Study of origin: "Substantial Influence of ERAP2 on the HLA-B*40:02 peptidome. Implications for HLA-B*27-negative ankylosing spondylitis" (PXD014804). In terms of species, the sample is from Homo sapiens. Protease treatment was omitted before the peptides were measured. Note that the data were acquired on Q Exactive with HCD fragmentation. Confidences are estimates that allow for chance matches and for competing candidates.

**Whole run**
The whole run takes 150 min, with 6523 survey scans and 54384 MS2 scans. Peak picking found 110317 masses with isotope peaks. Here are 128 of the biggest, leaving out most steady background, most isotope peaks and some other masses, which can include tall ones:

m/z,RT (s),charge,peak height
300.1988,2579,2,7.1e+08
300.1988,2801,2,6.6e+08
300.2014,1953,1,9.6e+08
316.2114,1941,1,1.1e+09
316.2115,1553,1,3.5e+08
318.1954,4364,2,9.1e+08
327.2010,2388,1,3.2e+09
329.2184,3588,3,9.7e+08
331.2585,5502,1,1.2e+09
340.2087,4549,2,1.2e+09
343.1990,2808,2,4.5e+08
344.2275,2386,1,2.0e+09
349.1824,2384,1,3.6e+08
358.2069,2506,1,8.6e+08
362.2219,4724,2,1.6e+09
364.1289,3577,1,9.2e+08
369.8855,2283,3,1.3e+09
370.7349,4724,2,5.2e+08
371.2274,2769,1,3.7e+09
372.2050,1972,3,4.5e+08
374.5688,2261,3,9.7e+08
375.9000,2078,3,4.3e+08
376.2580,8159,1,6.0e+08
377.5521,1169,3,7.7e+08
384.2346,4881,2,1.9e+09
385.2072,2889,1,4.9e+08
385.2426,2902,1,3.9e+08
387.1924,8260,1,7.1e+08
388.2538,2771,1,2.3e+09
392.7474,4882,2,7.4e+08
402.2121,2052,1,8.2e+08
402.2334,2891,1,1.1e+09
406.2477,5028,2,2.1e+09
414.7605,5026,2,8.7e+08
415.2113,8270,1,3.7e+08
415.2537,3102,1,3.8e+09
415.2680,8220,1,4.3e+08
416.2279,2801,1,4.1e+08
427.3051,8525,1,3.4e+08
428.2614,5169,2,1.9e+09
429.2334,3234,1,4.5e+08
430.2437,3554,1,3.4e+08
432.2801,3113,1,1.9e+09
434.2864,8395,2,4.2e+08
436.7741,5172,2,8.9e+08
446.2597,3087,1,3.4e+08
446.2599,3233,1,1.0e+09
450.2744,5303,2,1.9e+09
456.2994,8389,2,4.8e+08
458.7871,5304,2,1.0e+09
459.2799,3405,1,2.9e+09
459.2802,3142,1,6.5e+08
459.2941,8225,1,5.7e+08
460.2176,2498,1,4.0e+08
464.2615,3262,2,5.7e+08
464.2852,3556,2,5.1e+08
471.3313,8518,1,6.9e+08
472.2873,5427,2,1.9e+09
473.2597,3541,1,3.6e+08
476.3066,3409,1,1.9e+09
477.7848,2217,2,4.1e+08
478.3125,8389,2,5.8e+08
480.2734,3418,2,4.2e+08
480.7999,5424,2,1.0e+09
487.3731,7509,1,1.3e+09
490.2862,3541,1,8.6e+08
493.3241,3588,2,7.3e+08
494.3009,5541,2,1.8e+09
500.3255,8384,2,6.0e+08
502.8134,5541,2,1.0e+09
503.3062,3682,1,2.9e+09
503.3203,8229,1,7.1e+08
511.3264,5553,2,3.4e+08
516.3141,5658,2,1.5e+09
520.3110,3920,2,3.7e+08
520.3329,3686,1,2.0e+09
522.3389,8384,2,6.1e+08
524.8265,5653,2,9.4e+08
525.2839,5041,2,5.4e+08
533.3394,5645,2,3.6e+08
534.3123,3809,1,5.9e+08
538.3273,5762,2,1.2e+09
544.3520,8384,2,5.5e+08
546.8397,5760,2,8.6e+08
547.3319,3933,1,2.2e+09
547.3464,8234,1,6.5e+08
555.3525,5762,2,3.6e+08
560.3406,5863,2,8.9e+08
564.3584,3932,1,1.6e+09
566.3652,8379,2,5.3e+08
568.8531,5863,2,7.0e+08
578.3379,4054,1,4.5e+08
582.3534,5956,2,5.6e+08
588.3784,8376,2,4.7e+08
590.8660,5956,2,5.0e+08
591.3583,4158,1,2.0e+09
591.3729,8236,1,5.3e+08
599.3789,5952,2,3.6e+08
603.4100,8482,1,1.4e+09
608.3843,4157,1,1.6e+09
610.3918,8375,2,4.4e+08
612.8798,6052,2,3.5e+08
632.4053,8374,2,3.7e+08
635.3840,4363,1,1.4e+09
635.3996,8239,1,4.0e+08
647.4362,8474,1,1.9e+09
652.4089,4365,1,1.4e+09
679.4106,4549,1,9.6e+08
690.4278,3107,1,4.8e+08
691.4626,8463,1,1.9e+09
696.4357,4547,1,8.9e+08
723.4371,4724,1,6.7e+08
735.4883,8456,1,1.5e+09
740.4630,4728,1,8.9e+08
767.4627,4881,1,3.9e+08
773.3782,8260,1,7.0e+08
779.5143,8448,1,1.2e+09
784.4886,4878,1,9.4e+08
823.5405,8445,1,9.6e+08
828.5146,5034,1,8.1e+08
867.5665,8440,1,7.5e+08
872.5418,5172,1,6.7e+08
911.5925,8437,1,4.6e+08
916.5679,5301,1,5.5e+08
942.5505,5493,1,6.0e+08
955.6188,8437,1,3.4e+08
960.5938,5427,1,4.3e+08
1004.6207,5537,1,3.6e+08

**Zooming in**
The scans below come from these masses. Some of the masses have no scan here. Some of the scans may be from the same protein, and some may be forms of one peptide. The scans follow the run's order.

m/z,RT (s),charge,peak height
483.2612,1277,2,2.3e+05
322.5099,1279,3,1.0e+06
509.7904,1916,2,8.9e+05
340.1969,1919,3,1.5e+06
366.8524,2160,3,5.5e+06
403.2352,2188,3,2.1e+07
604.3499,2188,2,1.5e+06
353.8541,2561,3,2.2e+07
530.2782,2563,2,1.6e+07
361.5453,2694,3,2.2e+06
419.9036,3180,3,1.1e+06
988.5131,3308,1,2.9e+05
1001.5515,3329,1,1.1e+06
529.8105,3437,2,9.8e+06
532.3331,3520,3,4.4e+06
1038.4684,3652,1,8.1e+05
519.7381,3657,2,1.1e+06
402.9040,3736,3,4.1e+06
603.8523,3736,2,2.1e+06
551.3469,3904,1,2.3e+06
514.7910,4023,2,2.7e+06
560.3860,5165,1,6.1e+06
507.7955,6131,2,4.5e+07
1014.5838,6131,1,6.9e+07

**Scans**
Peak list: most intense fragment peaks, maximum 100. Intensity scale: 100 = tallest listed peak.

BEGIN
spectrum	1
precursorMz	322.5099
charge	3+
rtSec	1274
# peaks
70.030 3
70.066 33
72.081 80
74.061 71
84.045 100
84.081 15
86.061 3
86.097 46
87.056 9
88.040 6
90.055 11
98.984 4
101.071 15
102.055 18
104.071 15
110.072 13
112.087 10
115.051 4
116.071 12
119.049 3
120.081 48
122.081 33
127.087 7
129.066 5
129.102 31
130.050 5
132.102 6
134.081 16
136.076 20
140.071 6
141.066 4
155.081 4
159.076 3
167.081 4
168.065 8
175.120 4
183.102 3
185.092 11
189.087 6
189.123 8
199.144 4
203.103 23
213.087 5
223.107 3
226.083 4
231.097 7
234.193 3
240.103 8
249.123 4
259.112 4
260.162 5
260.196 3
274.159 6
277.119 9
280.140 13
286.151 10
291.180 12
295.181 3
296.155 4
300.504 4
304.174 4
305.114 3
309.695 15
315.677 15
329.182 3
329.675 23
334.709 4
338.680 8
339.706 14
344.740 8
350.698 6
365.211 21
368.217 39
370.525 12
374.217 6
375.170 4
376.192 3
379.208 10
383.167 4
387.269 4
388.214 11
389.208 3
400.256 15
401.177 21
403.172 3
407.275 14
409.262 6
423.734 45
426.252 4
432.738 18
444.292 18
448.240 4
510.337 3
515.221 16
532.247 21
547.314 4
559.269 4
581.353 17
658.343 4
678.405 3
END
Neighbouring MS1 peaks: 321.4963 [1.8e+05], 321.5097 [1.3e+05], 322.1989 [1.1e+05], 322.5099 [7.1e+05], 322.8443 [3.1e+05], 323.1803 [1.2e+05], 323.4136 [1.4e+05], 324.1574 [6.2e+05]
Peptide call: TEGPHRVVA [very strong, 99%]
Ion assignments: [(70.066, "immonium P"), (72.081, "immonium V"), (74.061, "a1"), (84.045, "immonium E-H2O"), (90.055, "y1"), (102.055, "immonium E"), (110.072, "immonium H"), (112.087, "immonium R-NH3"), (189.123, "y2"), (203.103, "a2"), (213.087, "b2-H2O"), (231.097, "b2"), (291.180, "y5²⁺"), (339.706, "y6²⁺"), (368.217, "y7²⁺"), (389.208, "b7²⁺"), (423.734, "y8-H2O²⁺"), (432.738, "y8²⁺"), (444.292, "y4"), (448.240, "internal GPHR"), (581.353, "y5"), (678.405, "y6")]

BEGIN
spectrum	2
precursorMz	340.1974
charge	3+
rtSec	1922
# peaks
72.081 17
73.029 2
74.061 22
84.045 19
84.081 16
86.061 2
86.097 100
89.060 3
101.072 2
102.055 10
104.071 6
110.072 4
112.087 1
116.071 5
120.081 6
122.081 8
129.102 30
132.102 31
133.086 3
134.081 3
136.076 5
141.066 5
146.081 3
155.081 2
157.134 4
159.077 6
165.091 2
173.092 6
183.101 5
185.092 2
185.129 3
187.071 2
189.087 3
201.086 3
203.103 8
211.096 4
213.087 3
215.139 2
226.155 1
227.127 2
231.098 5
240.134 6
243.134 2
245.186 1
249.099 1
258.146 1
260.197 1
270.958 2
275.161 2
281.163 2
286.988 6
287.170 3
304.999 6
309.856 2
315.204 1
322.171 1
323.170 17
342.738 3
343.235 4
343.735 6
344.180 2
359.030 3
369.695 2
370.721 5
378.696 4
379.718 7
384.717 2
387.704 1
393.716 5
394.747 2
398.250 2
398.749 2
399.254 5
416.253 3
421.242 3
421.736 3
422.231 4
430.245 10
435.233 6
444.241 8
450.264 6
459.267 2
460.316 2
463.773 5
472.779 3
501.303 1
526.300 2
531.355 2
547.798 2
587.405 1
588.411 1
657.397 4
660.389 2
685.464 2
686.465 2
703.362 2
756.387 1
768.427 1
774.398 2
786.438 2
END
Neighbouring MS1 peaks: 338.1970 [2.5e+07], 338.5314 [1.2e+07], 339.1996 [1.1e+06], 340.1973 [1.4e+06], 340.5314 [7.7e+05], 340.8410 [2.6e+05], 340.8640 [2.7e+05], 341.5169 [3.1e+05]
Peptide call: TEKESKALL [very strong, 99%]
Ion assignments: [(74.061, "a1"), (84.045, "immonium E-H2O"), (84.081, "immonium K-NH3"), (86.097, "immonium L/I"), (102.055, "immonium E"), (132.102, "y1"), (203.103, "a2"), (213.087, "b2-H2O"), (231.098, "b2"), (245.186, "y2"), (287.170, "internal SKA"), (378.696, "b7-H2O²⁺"), (387.704, "b7²⁺"), (394.747, "y7²⁺"), (444.241, "b8²⁺"), (450.264, "y8-H2O²⁺"), (459.267, "y8²⁺"), (531.355, "y5"), (660.389, "y6"), (703.362, "b6"), (756.387, "b7-H2O"), (774.398, "b7")]

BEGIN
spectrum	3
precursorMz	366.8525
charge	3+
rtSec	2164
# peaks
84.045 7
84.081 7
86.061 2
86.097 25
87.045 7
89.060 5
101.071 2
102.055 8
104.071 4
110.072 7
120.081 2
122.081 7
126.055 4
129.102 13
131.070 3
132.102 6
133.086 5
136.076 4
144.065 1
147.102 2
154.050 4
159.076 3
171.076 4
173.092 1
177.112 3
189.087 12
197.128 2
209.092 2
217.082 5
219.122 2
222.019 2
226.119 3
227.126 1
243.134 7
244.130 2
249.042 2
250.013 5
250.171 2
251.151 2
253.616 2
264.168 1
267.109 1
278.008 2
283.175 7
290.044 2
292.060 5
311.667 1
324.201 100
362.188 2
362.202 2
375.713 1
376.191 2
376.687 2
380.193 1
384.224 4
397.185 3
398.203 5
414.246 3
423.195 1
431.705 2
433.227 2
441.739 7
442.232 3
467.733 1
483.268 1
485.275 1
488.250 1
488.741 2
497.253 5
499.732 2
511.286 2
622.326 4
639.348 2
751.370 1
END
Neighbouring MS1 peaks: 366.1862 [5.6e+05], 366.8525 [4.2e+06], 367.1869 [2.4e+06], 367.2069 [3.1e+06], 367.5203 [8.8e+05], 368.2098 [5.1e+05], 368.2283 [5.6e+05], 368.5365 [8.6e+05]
Peptide call: SEDKQLHEL [very strong, 99%]
Ion assignments: [(84.045, "immonium E-H2O"), (84.081, "immonium K-NH3"), (86.097, "immonium L/I"), (101.071, "immonium Q"), (102.055, "immonium E"), (110.072, "immonium H"), (132.102, "y1"), (189.087, "a2"), (217.082, "b2"), (243.134, "y2-H2O"), (311.667, "y5-NH3²⁺"), (375.713, "y6-NH3²⁺"), (380.193, "y3-H2O"), (384.224, "y6²⁺"), (398.203, "y3"), (433.227, "y7-NH3²⁺"), (441.739, "y7²⁺"), (485.275, "internal DKQL"), (497.253, "y8-H2O²⁺"), (511.286, "y4"), (622.326, "y5-NH3"), (639.348, "y5")]

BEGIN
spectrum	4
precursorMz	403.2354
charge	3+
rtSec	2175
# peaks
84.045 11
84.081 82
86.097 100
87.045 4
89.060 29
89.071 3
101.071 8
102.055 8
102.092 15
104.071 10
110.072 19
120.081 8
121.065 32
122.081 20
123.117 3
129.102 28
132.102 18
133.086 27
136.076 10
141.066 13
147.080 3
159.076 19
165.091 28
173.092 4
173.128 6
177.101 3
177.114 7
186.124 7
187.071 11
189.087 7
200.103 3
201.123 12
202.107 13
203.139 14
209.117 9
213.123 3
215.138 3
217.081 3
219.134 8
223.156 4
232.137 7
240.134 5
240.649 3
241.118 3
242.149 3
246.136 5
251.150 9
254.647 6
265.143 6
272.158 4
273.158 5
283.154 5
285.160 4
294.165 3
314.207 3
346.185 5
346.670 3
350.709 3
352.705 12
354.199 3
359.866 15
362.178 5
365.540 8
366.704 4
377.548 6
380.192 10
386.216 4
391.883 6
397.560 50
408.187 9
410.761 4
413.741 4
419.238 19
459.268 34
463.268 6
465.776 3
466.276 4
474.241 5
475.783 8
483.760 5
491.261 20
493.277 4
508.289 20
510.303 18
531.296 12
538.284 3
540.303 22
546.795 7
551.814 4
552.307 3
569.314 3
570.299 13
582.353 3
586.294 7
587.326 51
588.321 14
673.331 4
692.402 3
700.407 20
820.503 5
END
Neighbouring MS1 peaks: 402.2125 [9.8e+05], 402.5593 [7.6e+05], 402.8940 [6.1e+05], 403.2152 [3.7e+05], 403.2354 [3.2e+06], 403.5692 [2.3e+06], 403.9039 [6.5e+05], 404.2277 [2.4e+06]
Peptide call: KELHIQGNRL [very strong, 99%]
Ion assignments: [(84.045, "immonium E-H2O"), (84.081, "immonium K-NH3"), (86.097, "immonium L/I"), (101.071, "immonium Q"), (102.055, "immonium E"), (110.072, "immonium H"), (121.065, "b2-NH3²⁺"), (132.102, "y1"), (177.114, "b3-H2O²⁺"), (223.156, "internal LH-CO"), (240.134, "b2-H2O"), (241.118, "b2-NH3"), (242.149, "internal IQ"), (246.136, "b4-NH3²⁺"), (251.150, "internal LH"), (254.647, "b4²⁺"), (294.165, "y5²⁺"), (350.709, "y6²⁺"), (354.199, "b3-NH3"), (366.704, "b6-NH3²⁺"), (380.192, "internal ELH"), (397.560, "precursor-NH3³⁺"), (419.238, "y7²⁺"), (459.268, "y4"), (475.783, "y8²⁺"), (491.261, "b4-NH3"), (493.277, "internal ELHI"), (508.289, "b4"), (531.296, "y9-H2O²⁺"), (540.303, "y9²⁺"), (570.299, "y5-NH3"), (587.326, "y5"), (700.407, "y6")]

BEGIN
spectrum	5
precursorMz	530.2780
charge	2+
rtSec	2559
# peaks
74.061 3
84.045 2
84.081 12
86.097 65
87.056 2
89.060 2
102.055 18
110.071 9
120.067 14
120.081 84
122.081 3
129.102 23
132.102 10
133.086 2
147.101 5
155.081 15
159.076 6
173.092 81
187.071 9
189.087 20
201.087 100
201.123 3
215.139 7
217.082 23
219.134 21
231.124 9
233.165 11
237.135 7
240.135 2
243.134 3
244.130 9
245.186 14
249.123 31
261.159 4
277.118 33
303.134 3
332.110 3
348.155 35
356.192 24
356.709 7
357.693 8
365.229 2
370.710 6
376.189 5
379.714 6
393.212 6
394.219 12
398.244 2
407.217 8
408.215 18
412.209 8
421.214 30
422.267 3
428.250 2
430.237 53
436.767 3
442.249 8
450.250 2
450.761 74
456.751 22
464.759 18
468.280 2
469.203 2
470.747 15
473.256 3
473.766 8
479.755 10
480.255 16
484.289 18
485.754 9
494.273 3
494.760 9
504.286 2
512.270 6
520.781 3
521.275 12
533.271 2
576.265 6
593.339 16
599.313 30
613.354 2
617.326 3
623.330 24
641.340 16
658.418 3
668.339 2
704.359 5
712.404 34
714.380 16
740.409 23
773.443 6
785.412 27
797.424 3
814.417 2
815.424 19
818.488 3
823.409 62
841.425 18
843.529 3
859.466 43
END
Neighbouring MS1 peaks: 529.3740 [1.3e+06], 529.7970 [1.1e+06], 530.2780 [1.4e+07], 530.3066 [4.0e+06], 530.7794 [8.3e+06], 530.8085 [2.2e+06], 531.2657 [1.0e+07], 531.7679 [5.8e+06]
Peptide call: AEFLDKHVT [very strong, 99%]
Ion assignments: [(74.061, "immonium T"), (84.045, "immonium E-H2O"), (84.081, "immonium K-NH3"), (86.097, "immonium L/I"), (102.055, "y1-H2O"), (110.071, "immonium H"), (120.067, "y1"), (120.081, "immonium F"), (173.092, "a2"), (201.087, "b2"), (201.123, "y2-H2O"), (219.134, "y2"), (233.165, "internal FL-CO"), (237.135, "internal HV"), (244.130, "internal DK"), (249.123, "internal EF-CO"), (261.159, "internal FL"), (277.118, "internal EF"), (348.155, "b3"), (356.192, "y3"), (356.709, "y6²⁺"), (365.229, "internal KHV"), (376.189, "internal FLD"), (412.209, "b7-H2O²⁺"), (421.214, "b7²⁺"), (430.237, "y7²⁺"), (470.747, "b8²⁺"), (480.255, "internal DKHV"), (484.289, "y4"), (485.754, "y8-H2O²⁺"), (494.273, "internal LDKH"), (494.760, "y8²⁺"), (521.275, "precursor-H2O²⁺"), (576.265, "b5"), (599.313, "y5"), (704.359, "b6"), (712.404, "y6"), (823.409, "b7-H2O"), (841.425, "b7"), (859.466, "y7")]

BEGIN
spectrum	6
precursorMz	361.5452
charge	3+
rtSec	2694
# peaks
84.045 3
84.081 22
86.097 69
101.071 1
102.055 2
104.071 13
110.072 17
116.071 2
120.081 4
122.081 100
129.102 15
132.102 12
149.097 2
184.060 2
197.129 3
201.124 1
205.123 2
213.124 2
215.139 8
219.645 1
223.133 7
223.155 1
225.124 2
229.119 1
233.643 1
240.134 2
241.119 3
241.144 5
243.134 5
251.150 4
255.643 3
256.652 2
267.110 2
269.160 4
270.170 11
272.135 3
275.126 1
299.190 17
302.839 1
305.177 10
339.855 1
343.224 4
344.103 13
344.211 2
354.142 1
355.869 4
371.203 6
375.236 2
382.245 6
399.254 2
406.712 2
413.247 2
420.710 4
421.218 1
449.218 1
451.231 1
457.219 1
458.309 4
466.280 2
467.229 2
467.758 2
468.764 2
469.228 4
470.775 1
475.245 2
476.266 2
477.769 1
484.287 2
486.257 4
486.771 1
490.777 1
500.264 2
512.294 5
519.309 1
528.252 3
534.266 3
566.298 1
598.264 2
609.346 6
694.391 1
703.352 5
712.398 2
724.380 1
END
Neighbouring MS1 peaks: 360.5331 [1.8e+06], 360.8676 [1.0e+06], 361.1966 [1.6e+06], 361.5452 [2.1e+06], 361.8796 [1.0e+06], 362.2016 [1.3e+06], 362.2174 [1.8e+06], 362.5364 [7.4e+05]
Peptide call: KELDSKLHL [very strong, 99%]
Ion assignments: [(84.045, "immonium E-H2O"), (84.081, "immonium K-NH3"), (86.097, "immonium L/I"), (102.055, "immonium E"), (110.072, "immonium H"), (132.102, "y1"), (240.134, "b2-H2O"), (241.119, "b2-NH3"), (251.150, "y2-H2O"), (269.160, "y2"), (299.190, "y5²⁺"), (355.869, "precursor-NH3³⁺"), (382.245, "y3"), (413.247, "y7²⁺"), (466.280, "internal SKLH"), (467.758, "b8-NH3²⁺"), (468.764, "y8-H2O²⁺"), (469.228, "b4-NH3"), (476.266, "b8²⁺"), (477.769, "y8²⁺"), (486.257, "b4"), (694.391, "y6-H2O"), (712.398, "y6")]

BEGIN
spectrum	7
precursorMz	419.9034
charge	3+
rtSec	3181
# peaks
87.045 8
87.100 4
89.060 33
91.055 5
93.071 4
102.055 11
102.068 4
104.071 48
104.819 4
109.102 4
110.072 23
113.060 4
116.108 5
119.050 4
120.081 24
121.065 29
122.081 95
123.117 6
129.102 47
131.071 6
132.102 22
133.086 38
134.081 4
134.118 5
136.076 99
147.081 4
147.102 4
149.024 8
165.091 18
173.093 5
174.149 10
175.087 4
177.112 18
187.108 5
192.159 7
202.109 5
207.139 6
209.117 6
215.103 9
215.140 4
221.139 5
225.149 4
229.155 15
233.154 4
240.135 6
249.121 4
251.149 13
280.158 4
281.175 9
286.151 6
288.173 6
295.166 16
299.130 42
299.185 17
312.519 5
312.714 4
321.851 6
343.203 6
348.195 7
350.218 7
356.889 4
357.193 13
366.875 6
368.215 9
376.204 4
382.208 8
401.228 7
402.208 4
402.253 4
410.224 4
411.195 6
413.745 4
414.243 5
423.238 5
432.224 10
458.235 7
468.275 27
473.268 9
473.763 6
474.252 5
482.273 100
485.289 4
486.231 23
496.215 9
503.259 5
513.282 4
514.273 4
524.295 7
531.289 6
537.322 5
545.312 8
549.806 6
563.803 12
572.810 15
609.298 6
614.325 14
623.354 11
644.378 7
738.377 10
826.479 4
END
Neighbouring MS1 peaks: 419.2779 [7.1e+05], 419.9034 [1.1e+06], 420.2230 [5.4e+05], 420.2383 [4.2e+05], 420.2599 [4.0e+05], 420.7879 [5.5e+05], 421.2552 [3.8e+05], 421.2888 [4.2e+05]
Peptide call: REAEKVLHYL [very strong, 99%]
Ion assignments: [(102.055, "immonium E"), (110.072, "immonium H"), (132.102, "y1"), (136.076, "immonium Y"), (286.151, "b2"), (295.166, "y2"), (348.195, "b6-H2O²⁺"), (350.218, "internal VLH"), (413.745, "b7²⁺"), (432.224, "y3"), (458.235, "a4"), (473.268, "b8-H2O²⁺"), (473.763, "b8-NH3²⁺"), (482.273, "b8²⁺"), (486.231, "b4"), (513.282, "internal VLHY"), (545.312, "y4"), (563.803, "b9²⁺"), (614.325, "b5"), (644.378, "y5"), (826.479, "b7")]

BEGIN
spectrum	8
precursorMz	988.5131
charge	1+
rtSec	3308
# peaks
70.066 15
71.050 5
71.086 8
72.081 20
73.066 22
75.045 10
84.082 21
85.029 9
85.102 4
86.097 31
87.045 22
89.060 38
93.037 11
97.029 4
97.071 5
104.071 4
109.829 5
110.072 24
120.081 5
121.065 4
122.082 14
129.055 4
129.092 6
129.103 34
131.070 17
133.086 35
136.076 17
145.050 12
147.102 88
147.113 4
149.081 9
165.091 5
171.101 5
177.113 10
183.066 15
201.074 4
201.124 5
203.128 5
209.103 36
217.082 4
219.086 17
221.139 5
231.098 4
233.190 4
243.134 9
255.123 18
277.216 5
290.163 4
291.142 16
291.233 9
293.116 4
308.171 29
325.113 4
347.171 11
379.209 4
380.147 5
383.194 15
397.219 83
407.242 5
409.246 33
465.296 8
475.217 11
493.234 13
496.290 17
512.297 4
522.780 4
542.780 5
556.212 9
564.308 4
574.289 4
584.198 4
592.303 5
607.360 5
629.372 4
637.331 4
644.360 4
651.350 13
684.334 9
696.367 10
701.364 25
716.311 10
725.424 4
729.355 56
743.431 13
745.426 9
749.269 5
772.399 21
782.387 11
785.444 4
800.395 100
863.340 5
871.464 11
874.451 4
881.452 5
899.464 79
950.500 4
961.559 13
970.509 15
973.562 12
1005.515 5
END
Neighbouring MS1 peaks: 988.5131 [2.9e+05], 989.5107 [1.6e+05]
Peptide call: YESLVHAVA [very strong, 99%]
Ion assignments: [(72.081, "immonium V"), (86.097, "immonium L/I"), (110.072, "immonium H"), (136.076, "immonium Y"), (293.116, "b2"), (308.171, "internal VHA"), (379.209, "y4-H2O"), (380.147, "b3"), (397.219, "y4"), (407.242, "internal VHAV"), (475.217, "b4-H2O"), (493.234, "b4"), (496.290, "y5"), (564.308, "a5"), (574.289, "b5-H2O"), (592.303, "b5"), (701.364, "a6"), (729.355, "b6"), (772.399, "a7"), (782.387, "b7-H2O"), (800.395, "b7"), (881.452, "b8-H2O"), (899.464, "b8"), (970.509, "precursor-H2O")]

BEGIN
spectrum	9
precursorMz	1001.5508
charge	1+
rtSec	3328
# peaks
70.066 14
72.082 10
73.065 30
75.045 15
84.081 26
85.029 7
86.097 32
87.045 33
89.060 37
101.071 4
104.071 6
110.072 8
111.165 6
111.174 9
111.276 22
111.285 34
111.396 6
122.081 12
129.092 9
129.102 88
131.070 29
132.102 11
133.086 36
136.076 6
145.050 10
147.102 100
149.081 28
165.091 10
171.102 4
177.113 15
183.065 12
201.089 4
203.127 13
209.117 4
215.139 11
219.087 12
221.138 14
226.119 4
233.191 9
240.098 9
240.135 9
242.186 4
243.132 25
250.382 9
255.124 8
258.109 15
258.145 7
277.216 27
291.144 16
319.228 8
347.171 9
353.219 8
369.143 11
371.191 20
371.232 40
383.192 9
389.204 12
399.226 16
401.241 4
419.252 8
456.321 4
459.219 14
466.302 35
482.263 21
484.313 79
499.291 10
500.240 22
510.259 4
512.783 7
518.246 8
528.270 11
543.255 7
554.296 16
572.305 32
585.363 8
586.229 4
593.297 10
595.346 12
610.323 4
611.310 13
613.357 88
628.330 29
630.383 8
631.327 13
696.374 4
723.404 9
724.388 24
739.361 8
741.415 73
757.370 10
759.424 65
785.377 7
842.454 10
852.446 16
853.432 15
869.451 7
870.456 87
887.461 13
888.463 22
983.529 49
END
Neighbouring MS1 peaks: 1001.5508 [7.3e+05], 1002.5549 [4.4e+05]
Peptide call: IEKLEQEL [very strong, 99%]
Ion assignments: [(84.081, "immonium K-NH3"), (86.097, "immonium L/I"), (101.071, "immonium Q"), (132.102, "y1"), (215.139, "a2"), (243.132, "b2"), (371.191, "y3-H2O"), (371.232, "b3"), (389.204, "y3"), (456.321, "a4"), (466.302, "b4-H2O"), (484.313, "b4"), (499.291, "internal KLEQ"), (500.240, "y4-H2O"), (518.246, "y4"), (585.363, "a5"), (595.346, "b5-H2O"), (613.357, "b5"), (631.327, "y5"), (723.404, "b6-H2O"), (724.388, "b6-NH3"), (741.415, "b6"), (759.424, "y6"), (852.446, "b7-H2O"), (853.432, "b7-NH3"), (870.456, "b7"), (888.463, "y7")]

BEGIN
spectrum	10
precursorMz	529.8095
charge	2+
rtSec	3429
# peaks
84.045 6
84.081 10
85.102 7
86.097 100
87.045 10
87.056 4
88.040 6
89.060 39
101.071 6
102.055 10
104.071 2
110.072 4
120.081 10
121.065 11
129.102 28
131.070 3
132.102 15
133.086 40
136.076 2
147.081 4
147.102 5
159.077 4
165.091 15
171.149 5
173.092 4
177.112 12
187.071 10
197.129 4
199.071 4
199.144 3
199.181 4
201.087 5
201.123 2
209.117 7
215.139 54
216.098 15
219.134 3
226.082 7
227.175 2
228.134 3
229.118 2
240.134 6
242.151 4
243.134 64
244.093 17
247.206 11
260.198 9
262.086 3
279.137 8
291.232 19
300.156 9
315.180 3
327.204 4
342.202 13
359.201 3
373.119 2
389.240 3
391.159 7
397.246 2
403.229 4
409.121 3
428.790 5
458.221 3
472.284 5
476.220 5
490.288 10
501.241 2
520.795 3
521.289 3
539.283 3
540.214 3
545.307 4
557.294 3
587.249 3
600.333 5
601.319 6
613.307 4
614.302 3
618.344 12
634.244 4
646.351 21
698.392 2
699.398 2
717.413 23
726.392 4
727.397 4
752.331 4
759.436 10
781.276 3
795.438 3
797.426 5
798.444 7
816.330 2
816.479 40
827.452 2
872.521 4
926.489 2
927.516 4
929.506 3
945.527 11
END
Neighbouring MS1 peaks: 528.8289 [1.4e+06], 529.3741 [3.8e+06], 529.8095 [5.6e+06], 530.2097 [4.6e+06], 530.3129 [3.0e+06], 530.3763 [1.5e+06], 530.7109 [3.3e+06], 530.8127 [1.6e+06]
Peptide call: LEVVQTEKL [very strong, 99%]
Ion assignments: [(84.045, "immonium E-H2O"), (84.081, "immonium K-NH3"), (86.097, "immonium L/I"), (101.071, "immonium Q"), (102.055, "immonium E"), (132.102, "y1"), (171.149, "internal VV-CO"), (199.144, "internal VV"), (201.123, "internal EV-CO"), (215.139, "a2"), (228.134, "internal VQ"), (229.118, "internal EV"), (243.134, "b2"), (260.198, "y2"), (327.204, "internal VVQ"), (342.202, "b3"), (389.240, "y3"), (490.288, "y4"), (521.289, "precursor-NH3²⁺"), (600.333, "y5-H2O"), (601.319, "y5-NH3"), (618.344, "y5"), (699.398, "y6-H2O"), (717.413, "y6"), (816.479, "y7"), (927.516, "b8"), (945.527, "y8")]

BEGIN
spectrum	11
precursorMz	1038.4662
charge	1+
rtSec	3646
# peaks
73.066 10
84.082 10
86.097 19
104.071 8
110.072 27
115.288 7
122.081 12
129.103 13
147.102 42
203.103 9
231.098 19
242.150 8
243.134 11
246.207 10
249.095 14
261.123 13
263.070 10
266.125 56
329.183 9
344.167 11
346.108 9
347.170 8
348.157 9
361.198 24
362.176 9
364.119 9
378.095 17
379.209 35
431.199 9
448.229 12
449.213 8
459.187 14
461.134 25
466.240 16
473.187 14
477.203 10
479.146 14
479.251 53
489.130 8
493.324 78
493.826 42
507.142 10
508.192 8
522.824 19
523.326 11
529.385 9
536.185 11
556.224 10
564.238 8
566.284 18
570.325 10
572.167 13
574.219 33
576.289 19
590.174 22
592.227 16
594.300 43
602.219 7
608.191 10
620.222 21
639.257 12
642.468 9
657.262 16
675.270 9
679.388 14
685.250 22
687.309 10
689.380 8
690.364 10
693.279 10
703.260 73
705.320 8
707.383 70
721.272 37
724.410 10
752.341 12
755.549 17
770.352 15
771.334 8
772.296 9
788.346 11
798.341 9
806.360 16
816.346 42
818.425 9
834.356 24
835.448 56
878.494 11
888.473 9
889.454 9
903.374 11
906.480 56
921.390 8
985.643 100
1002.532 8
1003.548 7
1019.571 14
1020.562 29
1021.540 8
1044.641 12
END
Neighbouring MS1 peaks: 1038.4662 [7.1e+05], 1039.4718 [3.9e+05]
Peptide call: LEDDM(ox)TISV [very strong, 99%]
Ion assignments: [(86.097, "immonium L/I"), (243.134, "b2"), (473.187, "b4"), (556.224, "b5-CH4SO"), (566.284, "y5"), (592.227, "a5"), (620.222, "b5"), (693.279, "a6"), (703.260, "b6-H2O"), (721.272, "b6"), (770.352, "b7-CH4SO"), (806.360, "a7"), (816.346, "b7-H2O"), (834.356, "b7"), (903.374, "b8-H2O"), (921.390, "b8")]

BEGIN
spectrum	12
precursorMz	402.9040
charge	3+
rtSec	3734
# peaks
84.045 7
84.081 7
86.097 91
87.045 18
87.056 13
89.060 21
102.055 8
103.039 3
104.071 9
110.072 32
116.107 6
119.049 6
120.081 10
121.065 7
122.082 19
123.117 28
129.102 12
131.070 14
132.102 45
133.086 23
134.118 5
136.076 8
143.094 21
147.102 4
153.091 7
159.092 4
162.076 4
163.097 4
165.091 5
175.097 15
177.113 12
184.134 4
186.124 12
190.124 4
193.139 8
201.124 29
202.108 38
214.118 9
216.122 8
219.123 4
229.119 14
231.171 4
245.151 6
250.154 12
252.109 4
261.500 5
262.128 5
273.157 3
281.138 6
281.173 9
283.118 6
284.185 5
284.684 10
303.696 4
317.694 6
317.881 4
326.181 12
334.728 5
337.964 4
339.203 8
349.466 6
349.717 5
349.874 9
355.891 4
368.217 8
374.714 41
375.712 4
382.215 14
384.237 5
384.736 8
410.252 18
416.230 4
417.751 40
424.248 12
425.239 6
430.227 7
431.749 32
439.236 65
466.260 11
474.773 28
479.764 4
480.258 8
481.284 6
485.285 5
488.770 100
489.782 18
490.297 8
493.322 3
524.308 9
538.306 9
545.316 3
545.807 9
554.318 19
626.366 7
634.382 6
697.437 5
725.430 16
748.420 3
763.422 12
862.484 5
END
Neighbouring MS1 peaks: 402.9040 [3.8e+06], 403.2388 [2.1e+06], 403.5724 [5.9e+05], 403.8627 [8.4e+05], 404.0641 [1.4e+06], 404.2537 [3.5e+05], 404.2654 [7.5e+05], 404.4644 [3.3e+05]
Peptide call: VEIRNLHNVL [very strong, 99%]
Ion assignments: [(84.045, "immonium E-H2O"), (86.097, "immonium L/I"), (87.056, "immonium N"), (102.055, "immonium E"), (110.072, "immonium H"), (132.102, "y1"), (201.124, "a2"), (229.119, "b2"), (231.171, "y2"), (384.237, "internal IRN"), (431.749, "b7²⁺"), (479.764, "b8-H2O²⁺"), (480.258, "b8-NH3²⁺"), (488.770, "b8²⁺"), (538.306, "b9²⁺"), (545.316, "y9-H2O²⁺"), (545.807, "y9-NH3²⁺"), (554.318, "y9²⁺"), (697.437, "a6"), (725.430, "b6"), (862.484, "b7")]

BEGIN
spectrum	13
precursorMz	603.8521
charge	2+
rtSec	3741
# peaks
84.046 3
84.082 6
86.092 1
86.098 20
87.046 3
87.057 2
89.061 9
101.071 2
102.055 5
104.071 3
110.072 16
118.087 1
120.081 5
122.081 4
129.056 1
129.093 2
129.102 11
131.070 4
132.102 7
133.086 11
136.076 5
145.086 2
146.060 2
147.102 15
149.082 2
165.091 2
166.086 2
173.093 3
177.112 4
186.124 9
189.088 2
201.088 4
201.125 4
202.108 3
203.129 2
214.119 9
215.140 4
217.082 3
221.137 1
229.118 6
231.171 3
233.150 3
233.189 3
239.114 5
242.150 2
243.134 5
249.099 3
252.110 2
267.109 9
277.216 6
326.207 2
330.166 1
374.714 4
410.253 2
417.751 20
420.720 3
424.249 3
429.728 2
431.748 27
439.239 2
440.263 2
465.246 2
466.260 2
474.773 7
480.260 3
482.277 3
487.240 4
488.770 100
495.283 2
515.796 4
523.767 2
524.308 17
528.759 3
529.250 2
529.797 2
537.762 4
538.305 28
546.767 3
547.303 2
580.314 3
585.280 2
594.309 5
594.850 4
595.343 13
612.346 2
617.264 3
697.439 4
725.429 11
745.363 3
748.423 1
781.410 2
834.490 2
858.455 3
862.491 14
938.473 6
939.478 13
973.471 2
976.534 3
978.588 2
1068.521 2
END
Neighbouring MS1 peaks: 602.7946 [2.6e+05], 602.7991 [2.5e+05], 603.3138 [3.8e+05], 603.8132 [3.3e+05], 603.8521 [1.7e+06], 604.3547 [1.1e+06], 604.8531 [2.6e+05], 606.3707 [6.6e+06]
The same neutral mass as scan 12, in a different charge state and at about the same time. The peaks in common include that scan's b2, b6, b7, b7²⁺, b8²⁺, b9²⁺, y1 and y2.
Peptide call: VEIRNLHNVL [very strong, 99%]
Ion assignments: [(86.098, "immonium L/I"), (87.057, "immonium N"), (102.055, "immonium E"), (110.072, "immonium H"), (132.102, "y1"), (186.124, "internal NV-CO"), (201.125, "a2"), (214.119, "internal NV"), (215.140, "internal EI-CO"), (229.118, "b2"), (231.171, "y2"), (243.134, "internal EI"), (252.110, "internal HN"), (431.748, "b7²⁺"), (465.246, "y4-NH3"), (480.260, "b8-NH3²⁺"), (482.277, "y4"), (488.770, "b8²⁺"), (529.797, "b9-NH3²⁺"), (538.305, "b9²⁺"), (594.850, "precursor-H2O²⁺"), (595.343, "precursor-NH3²⁺"), (612.346, "b5"), (697.439, "a6"), (725.429, "b6"), (834.490, "a7"), (862.491, "b7"), (976.534, "b8"), (978.588, "y8")]

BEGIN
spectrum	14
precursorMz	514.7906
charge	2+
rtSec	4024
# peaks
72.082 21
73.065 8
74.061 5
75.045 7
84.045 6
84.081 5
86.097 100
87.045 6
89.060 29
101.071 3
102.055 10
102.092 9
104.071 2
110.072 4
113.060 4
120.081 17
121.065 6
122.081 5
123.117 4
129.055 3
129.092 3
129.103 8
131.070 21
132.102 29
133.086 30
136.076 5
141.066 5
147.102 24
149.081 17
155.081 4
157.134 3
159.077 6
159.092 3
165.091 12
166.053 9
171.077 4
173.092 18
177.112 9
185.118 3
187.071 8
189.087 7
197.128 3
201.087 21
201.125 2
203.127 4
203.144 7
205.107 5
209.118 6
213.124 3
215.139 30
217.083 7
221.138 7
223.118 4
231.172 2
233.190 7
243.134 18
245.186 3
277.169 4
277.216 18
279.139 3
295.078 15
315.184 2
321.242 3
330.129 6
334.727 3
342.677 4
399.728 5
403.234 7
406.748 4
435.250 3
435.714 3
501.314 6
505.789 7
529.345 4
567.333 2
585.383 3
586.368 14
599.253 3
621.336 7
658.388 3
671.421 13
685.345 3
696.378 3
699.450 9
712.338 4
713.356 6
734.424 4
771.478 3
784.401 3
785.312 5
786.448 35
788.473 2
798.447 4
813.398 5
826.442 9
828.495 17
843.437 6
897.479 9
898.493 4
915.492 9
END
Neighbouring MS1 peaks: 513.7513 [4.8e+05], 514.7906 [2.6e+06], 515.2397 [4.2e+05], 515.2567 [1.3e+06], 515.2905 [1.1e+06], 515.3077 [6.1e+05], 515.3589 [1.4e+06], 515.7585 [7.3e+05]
Peptide call: LEDGLNRVL [strong, 95%]
Ion assignments: [(72.082, "immonium V"), (84.045, "immonium E-H2O"), (86.097, "immonium L/I"), (102.055, "immonium E"), (132.102, "y1"), (215.139, "a2"), (231.172, "y2"), (243.134, "b2"), (501.314, "y4"), (505.789, "precursor-H2O²⁺"), (671.421, "y6"), (786.448, "y7"), (897.479, "b8"), (915.492, "y8")]
Likely interfering peptide: AEELGRGIAL/2 at m/z 514.79, with b2 201.087, b3 330.129, y5 529.345, y6 586.368, y7 699.450, b7 713.356, b8 826.442, y8 828.495

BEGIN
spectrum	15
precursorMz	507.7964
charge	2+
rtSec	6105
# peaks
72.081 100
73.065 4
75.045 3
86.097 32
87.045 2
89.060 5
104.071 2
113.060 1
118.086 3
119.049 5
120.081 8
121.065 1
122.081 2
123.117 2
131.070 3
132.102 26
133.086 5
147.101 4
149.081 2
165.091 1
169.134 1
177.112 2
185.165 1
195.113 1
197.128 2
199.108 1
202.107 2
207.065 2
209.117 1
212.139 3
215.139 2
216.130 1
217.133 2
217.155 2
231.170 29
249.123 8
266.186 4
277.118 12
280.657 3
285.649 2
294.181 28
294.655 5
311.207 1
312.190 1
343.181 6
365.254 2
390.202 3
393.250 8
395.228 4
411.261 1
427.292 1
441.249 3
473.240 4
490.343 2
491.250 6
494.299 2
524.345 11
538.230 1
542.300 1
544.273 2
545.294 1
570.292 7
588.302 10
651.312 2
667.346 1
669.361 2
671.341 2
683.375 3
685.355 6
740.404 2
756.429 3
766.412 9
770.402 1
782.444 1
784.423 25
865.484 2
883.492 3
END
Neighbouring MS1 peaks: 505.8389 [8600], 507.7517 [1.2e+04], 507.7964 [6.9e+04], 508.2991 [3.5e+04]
Peptide call: FEITPPVVL [very strong, 99%]
Ion assignments: [(72.081, "immonium V"), (86.097, "immonium L/I"), (120.081, "immonium F"), (132.102, "y1"), (169.134, "internal PV-CO"), (195.113, "internal PP"), (197.128, "internal PV"), (199.108, "internal TP"), (215.139, "internal IT"), (231.170, "y2"), (249.123, "a2"), (277.118, "b2"), (294.181, "internal PPV"), (312.190, "internal ITP"), (390.202, "b3"), (393.250, "internal PPVV"), (395.228, "internal TPPV"), (427.292, "y4"), (473.240, "b4-H2O"), (491.250, "b4"), (524.345, "y5"), (570.292, "b5-H2O"), (588.302, "b5"), (667.346, "b6-H2O"), (685.355, "b6"), (756.429, "a7"), (766.412, "b7-H2O"), (784.423, "b7"), (865.484, "b8-H2O"), (883.492, "b8")]

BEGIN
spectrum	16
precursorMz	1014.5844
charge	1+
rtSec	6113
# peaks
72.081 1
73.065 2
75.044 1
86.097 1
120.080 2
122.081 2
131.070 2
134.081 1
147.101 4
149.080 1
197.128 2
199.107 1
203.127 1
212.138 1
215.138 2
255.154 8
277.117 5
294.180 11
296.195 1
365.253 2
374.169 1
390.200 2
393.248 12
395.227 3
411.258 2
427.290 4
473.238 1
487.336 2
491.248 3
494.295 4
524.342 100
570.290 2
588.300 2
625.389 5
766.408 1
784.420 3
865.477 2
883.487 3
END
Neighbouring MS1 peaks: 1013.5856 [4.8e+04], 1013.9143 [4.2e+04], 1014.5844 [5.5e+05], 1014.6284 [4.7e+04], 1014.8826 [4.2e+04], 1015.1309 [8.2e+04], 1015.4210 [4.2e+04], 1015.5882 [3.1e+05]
The same neutral mass as scan 15, in a different charge state and at about the same time. Shared peaks include that scan's b2, b3, b4, b5, b7, b8, y4 and y5.
Peptide call: FEITPPVVL [very strong, 99%]
Ion assignments: [(72.081, "immonium V"), (86.097, "immonium L/I"), (120.080, "immonium F"), (197.128, "internal PV"), (199.107, "internal TP"), (215.138, "internal IT"), (277.117, "b2"), (294.180, "internal PPV"), (296.195, "internal PVV"), (390.200, "b3"), (393.248, "internal PPVV"), (395.227, "internal TPPV"), (427.290, "y4"), (473.238, "b4-H2O"), (491.248, "b4"), (524.342, "y5"), (570.290, "b5-H2O"), (588.300, "b5"), (625.389, "y6"), (766.408, "b7-H2O"), (784.420, "b7"), (865.477, "b8-H2O"), (883.487, "b8")]

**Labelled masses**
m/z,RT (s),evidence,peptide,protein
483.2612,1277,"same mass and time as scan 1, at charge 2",TEGPHRVVA,NUDT16L1
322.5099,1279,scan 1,TEGPHRVVA,NUDT16L1
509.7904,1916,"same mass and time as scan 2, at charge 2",TEKESKALL,CENPF
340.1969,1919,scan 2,TEKESKALL,CENPF
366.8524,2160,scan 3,SEDKQLHEL,MYO1G
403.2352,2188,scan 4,KELHIQGNRL,RSU1
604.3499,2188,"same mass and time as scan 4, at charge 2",KELHIQGNRL,RSU1
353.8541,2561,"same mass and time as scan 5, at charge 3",AEFLDKHVT,FDFT1
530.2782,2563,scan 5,AEFLDKHVT,FDFT1
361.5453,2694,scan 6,KELDSKLHL,CENPF
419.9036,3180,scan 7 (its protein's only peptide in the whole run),REAEKVLHYL,RAB3GAP1 (rests on one peptide)
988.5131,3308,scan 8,YESLVHAVA,SLC25A17
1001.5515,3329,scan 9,IEKLEQEL,CENPF
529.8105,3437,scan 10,LEVVQTEKL,CENPF
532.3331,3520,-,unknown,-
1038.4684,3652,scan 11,LEDDM(ox)TISV,FDFT1
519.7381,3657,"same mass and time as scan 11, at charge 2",LEDDM(ox)TISV,FDFT1
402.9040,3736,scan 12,VEIRNLHNVL,CENPF
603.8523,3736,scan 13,VEIRNLHNVL,CENPF
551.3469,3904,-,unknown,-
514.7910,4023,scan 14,LEDGLNRVL,NUDT16L1
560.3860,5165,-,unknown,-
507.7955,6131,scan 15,FEITPPVVL,NPM1
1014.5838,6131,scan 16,FEITPPVVL,NPM1

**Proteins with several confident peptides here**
- Scans 1 and 14: 2 peptides of Tudor-interacting repair regulator protein (NUDT16L1, Q9BRJ7). These scans cover residues 74-82 and 102-110 of its 211 residues.
- Scans 2, 6, 9, 10, 12 and 13: 5 peptides of Centromere protein F (CENPF, P49454). These scans cover residues 111-118, 591-599, 677-686, 1805-1813 and 1925-1933 of its 3114 residues.
- Scans 5 and 11: 2 peptides of Squalene synthase (FDFT1, P37268). These scans cover residues 82-90 and 155-163 of its 417 residues.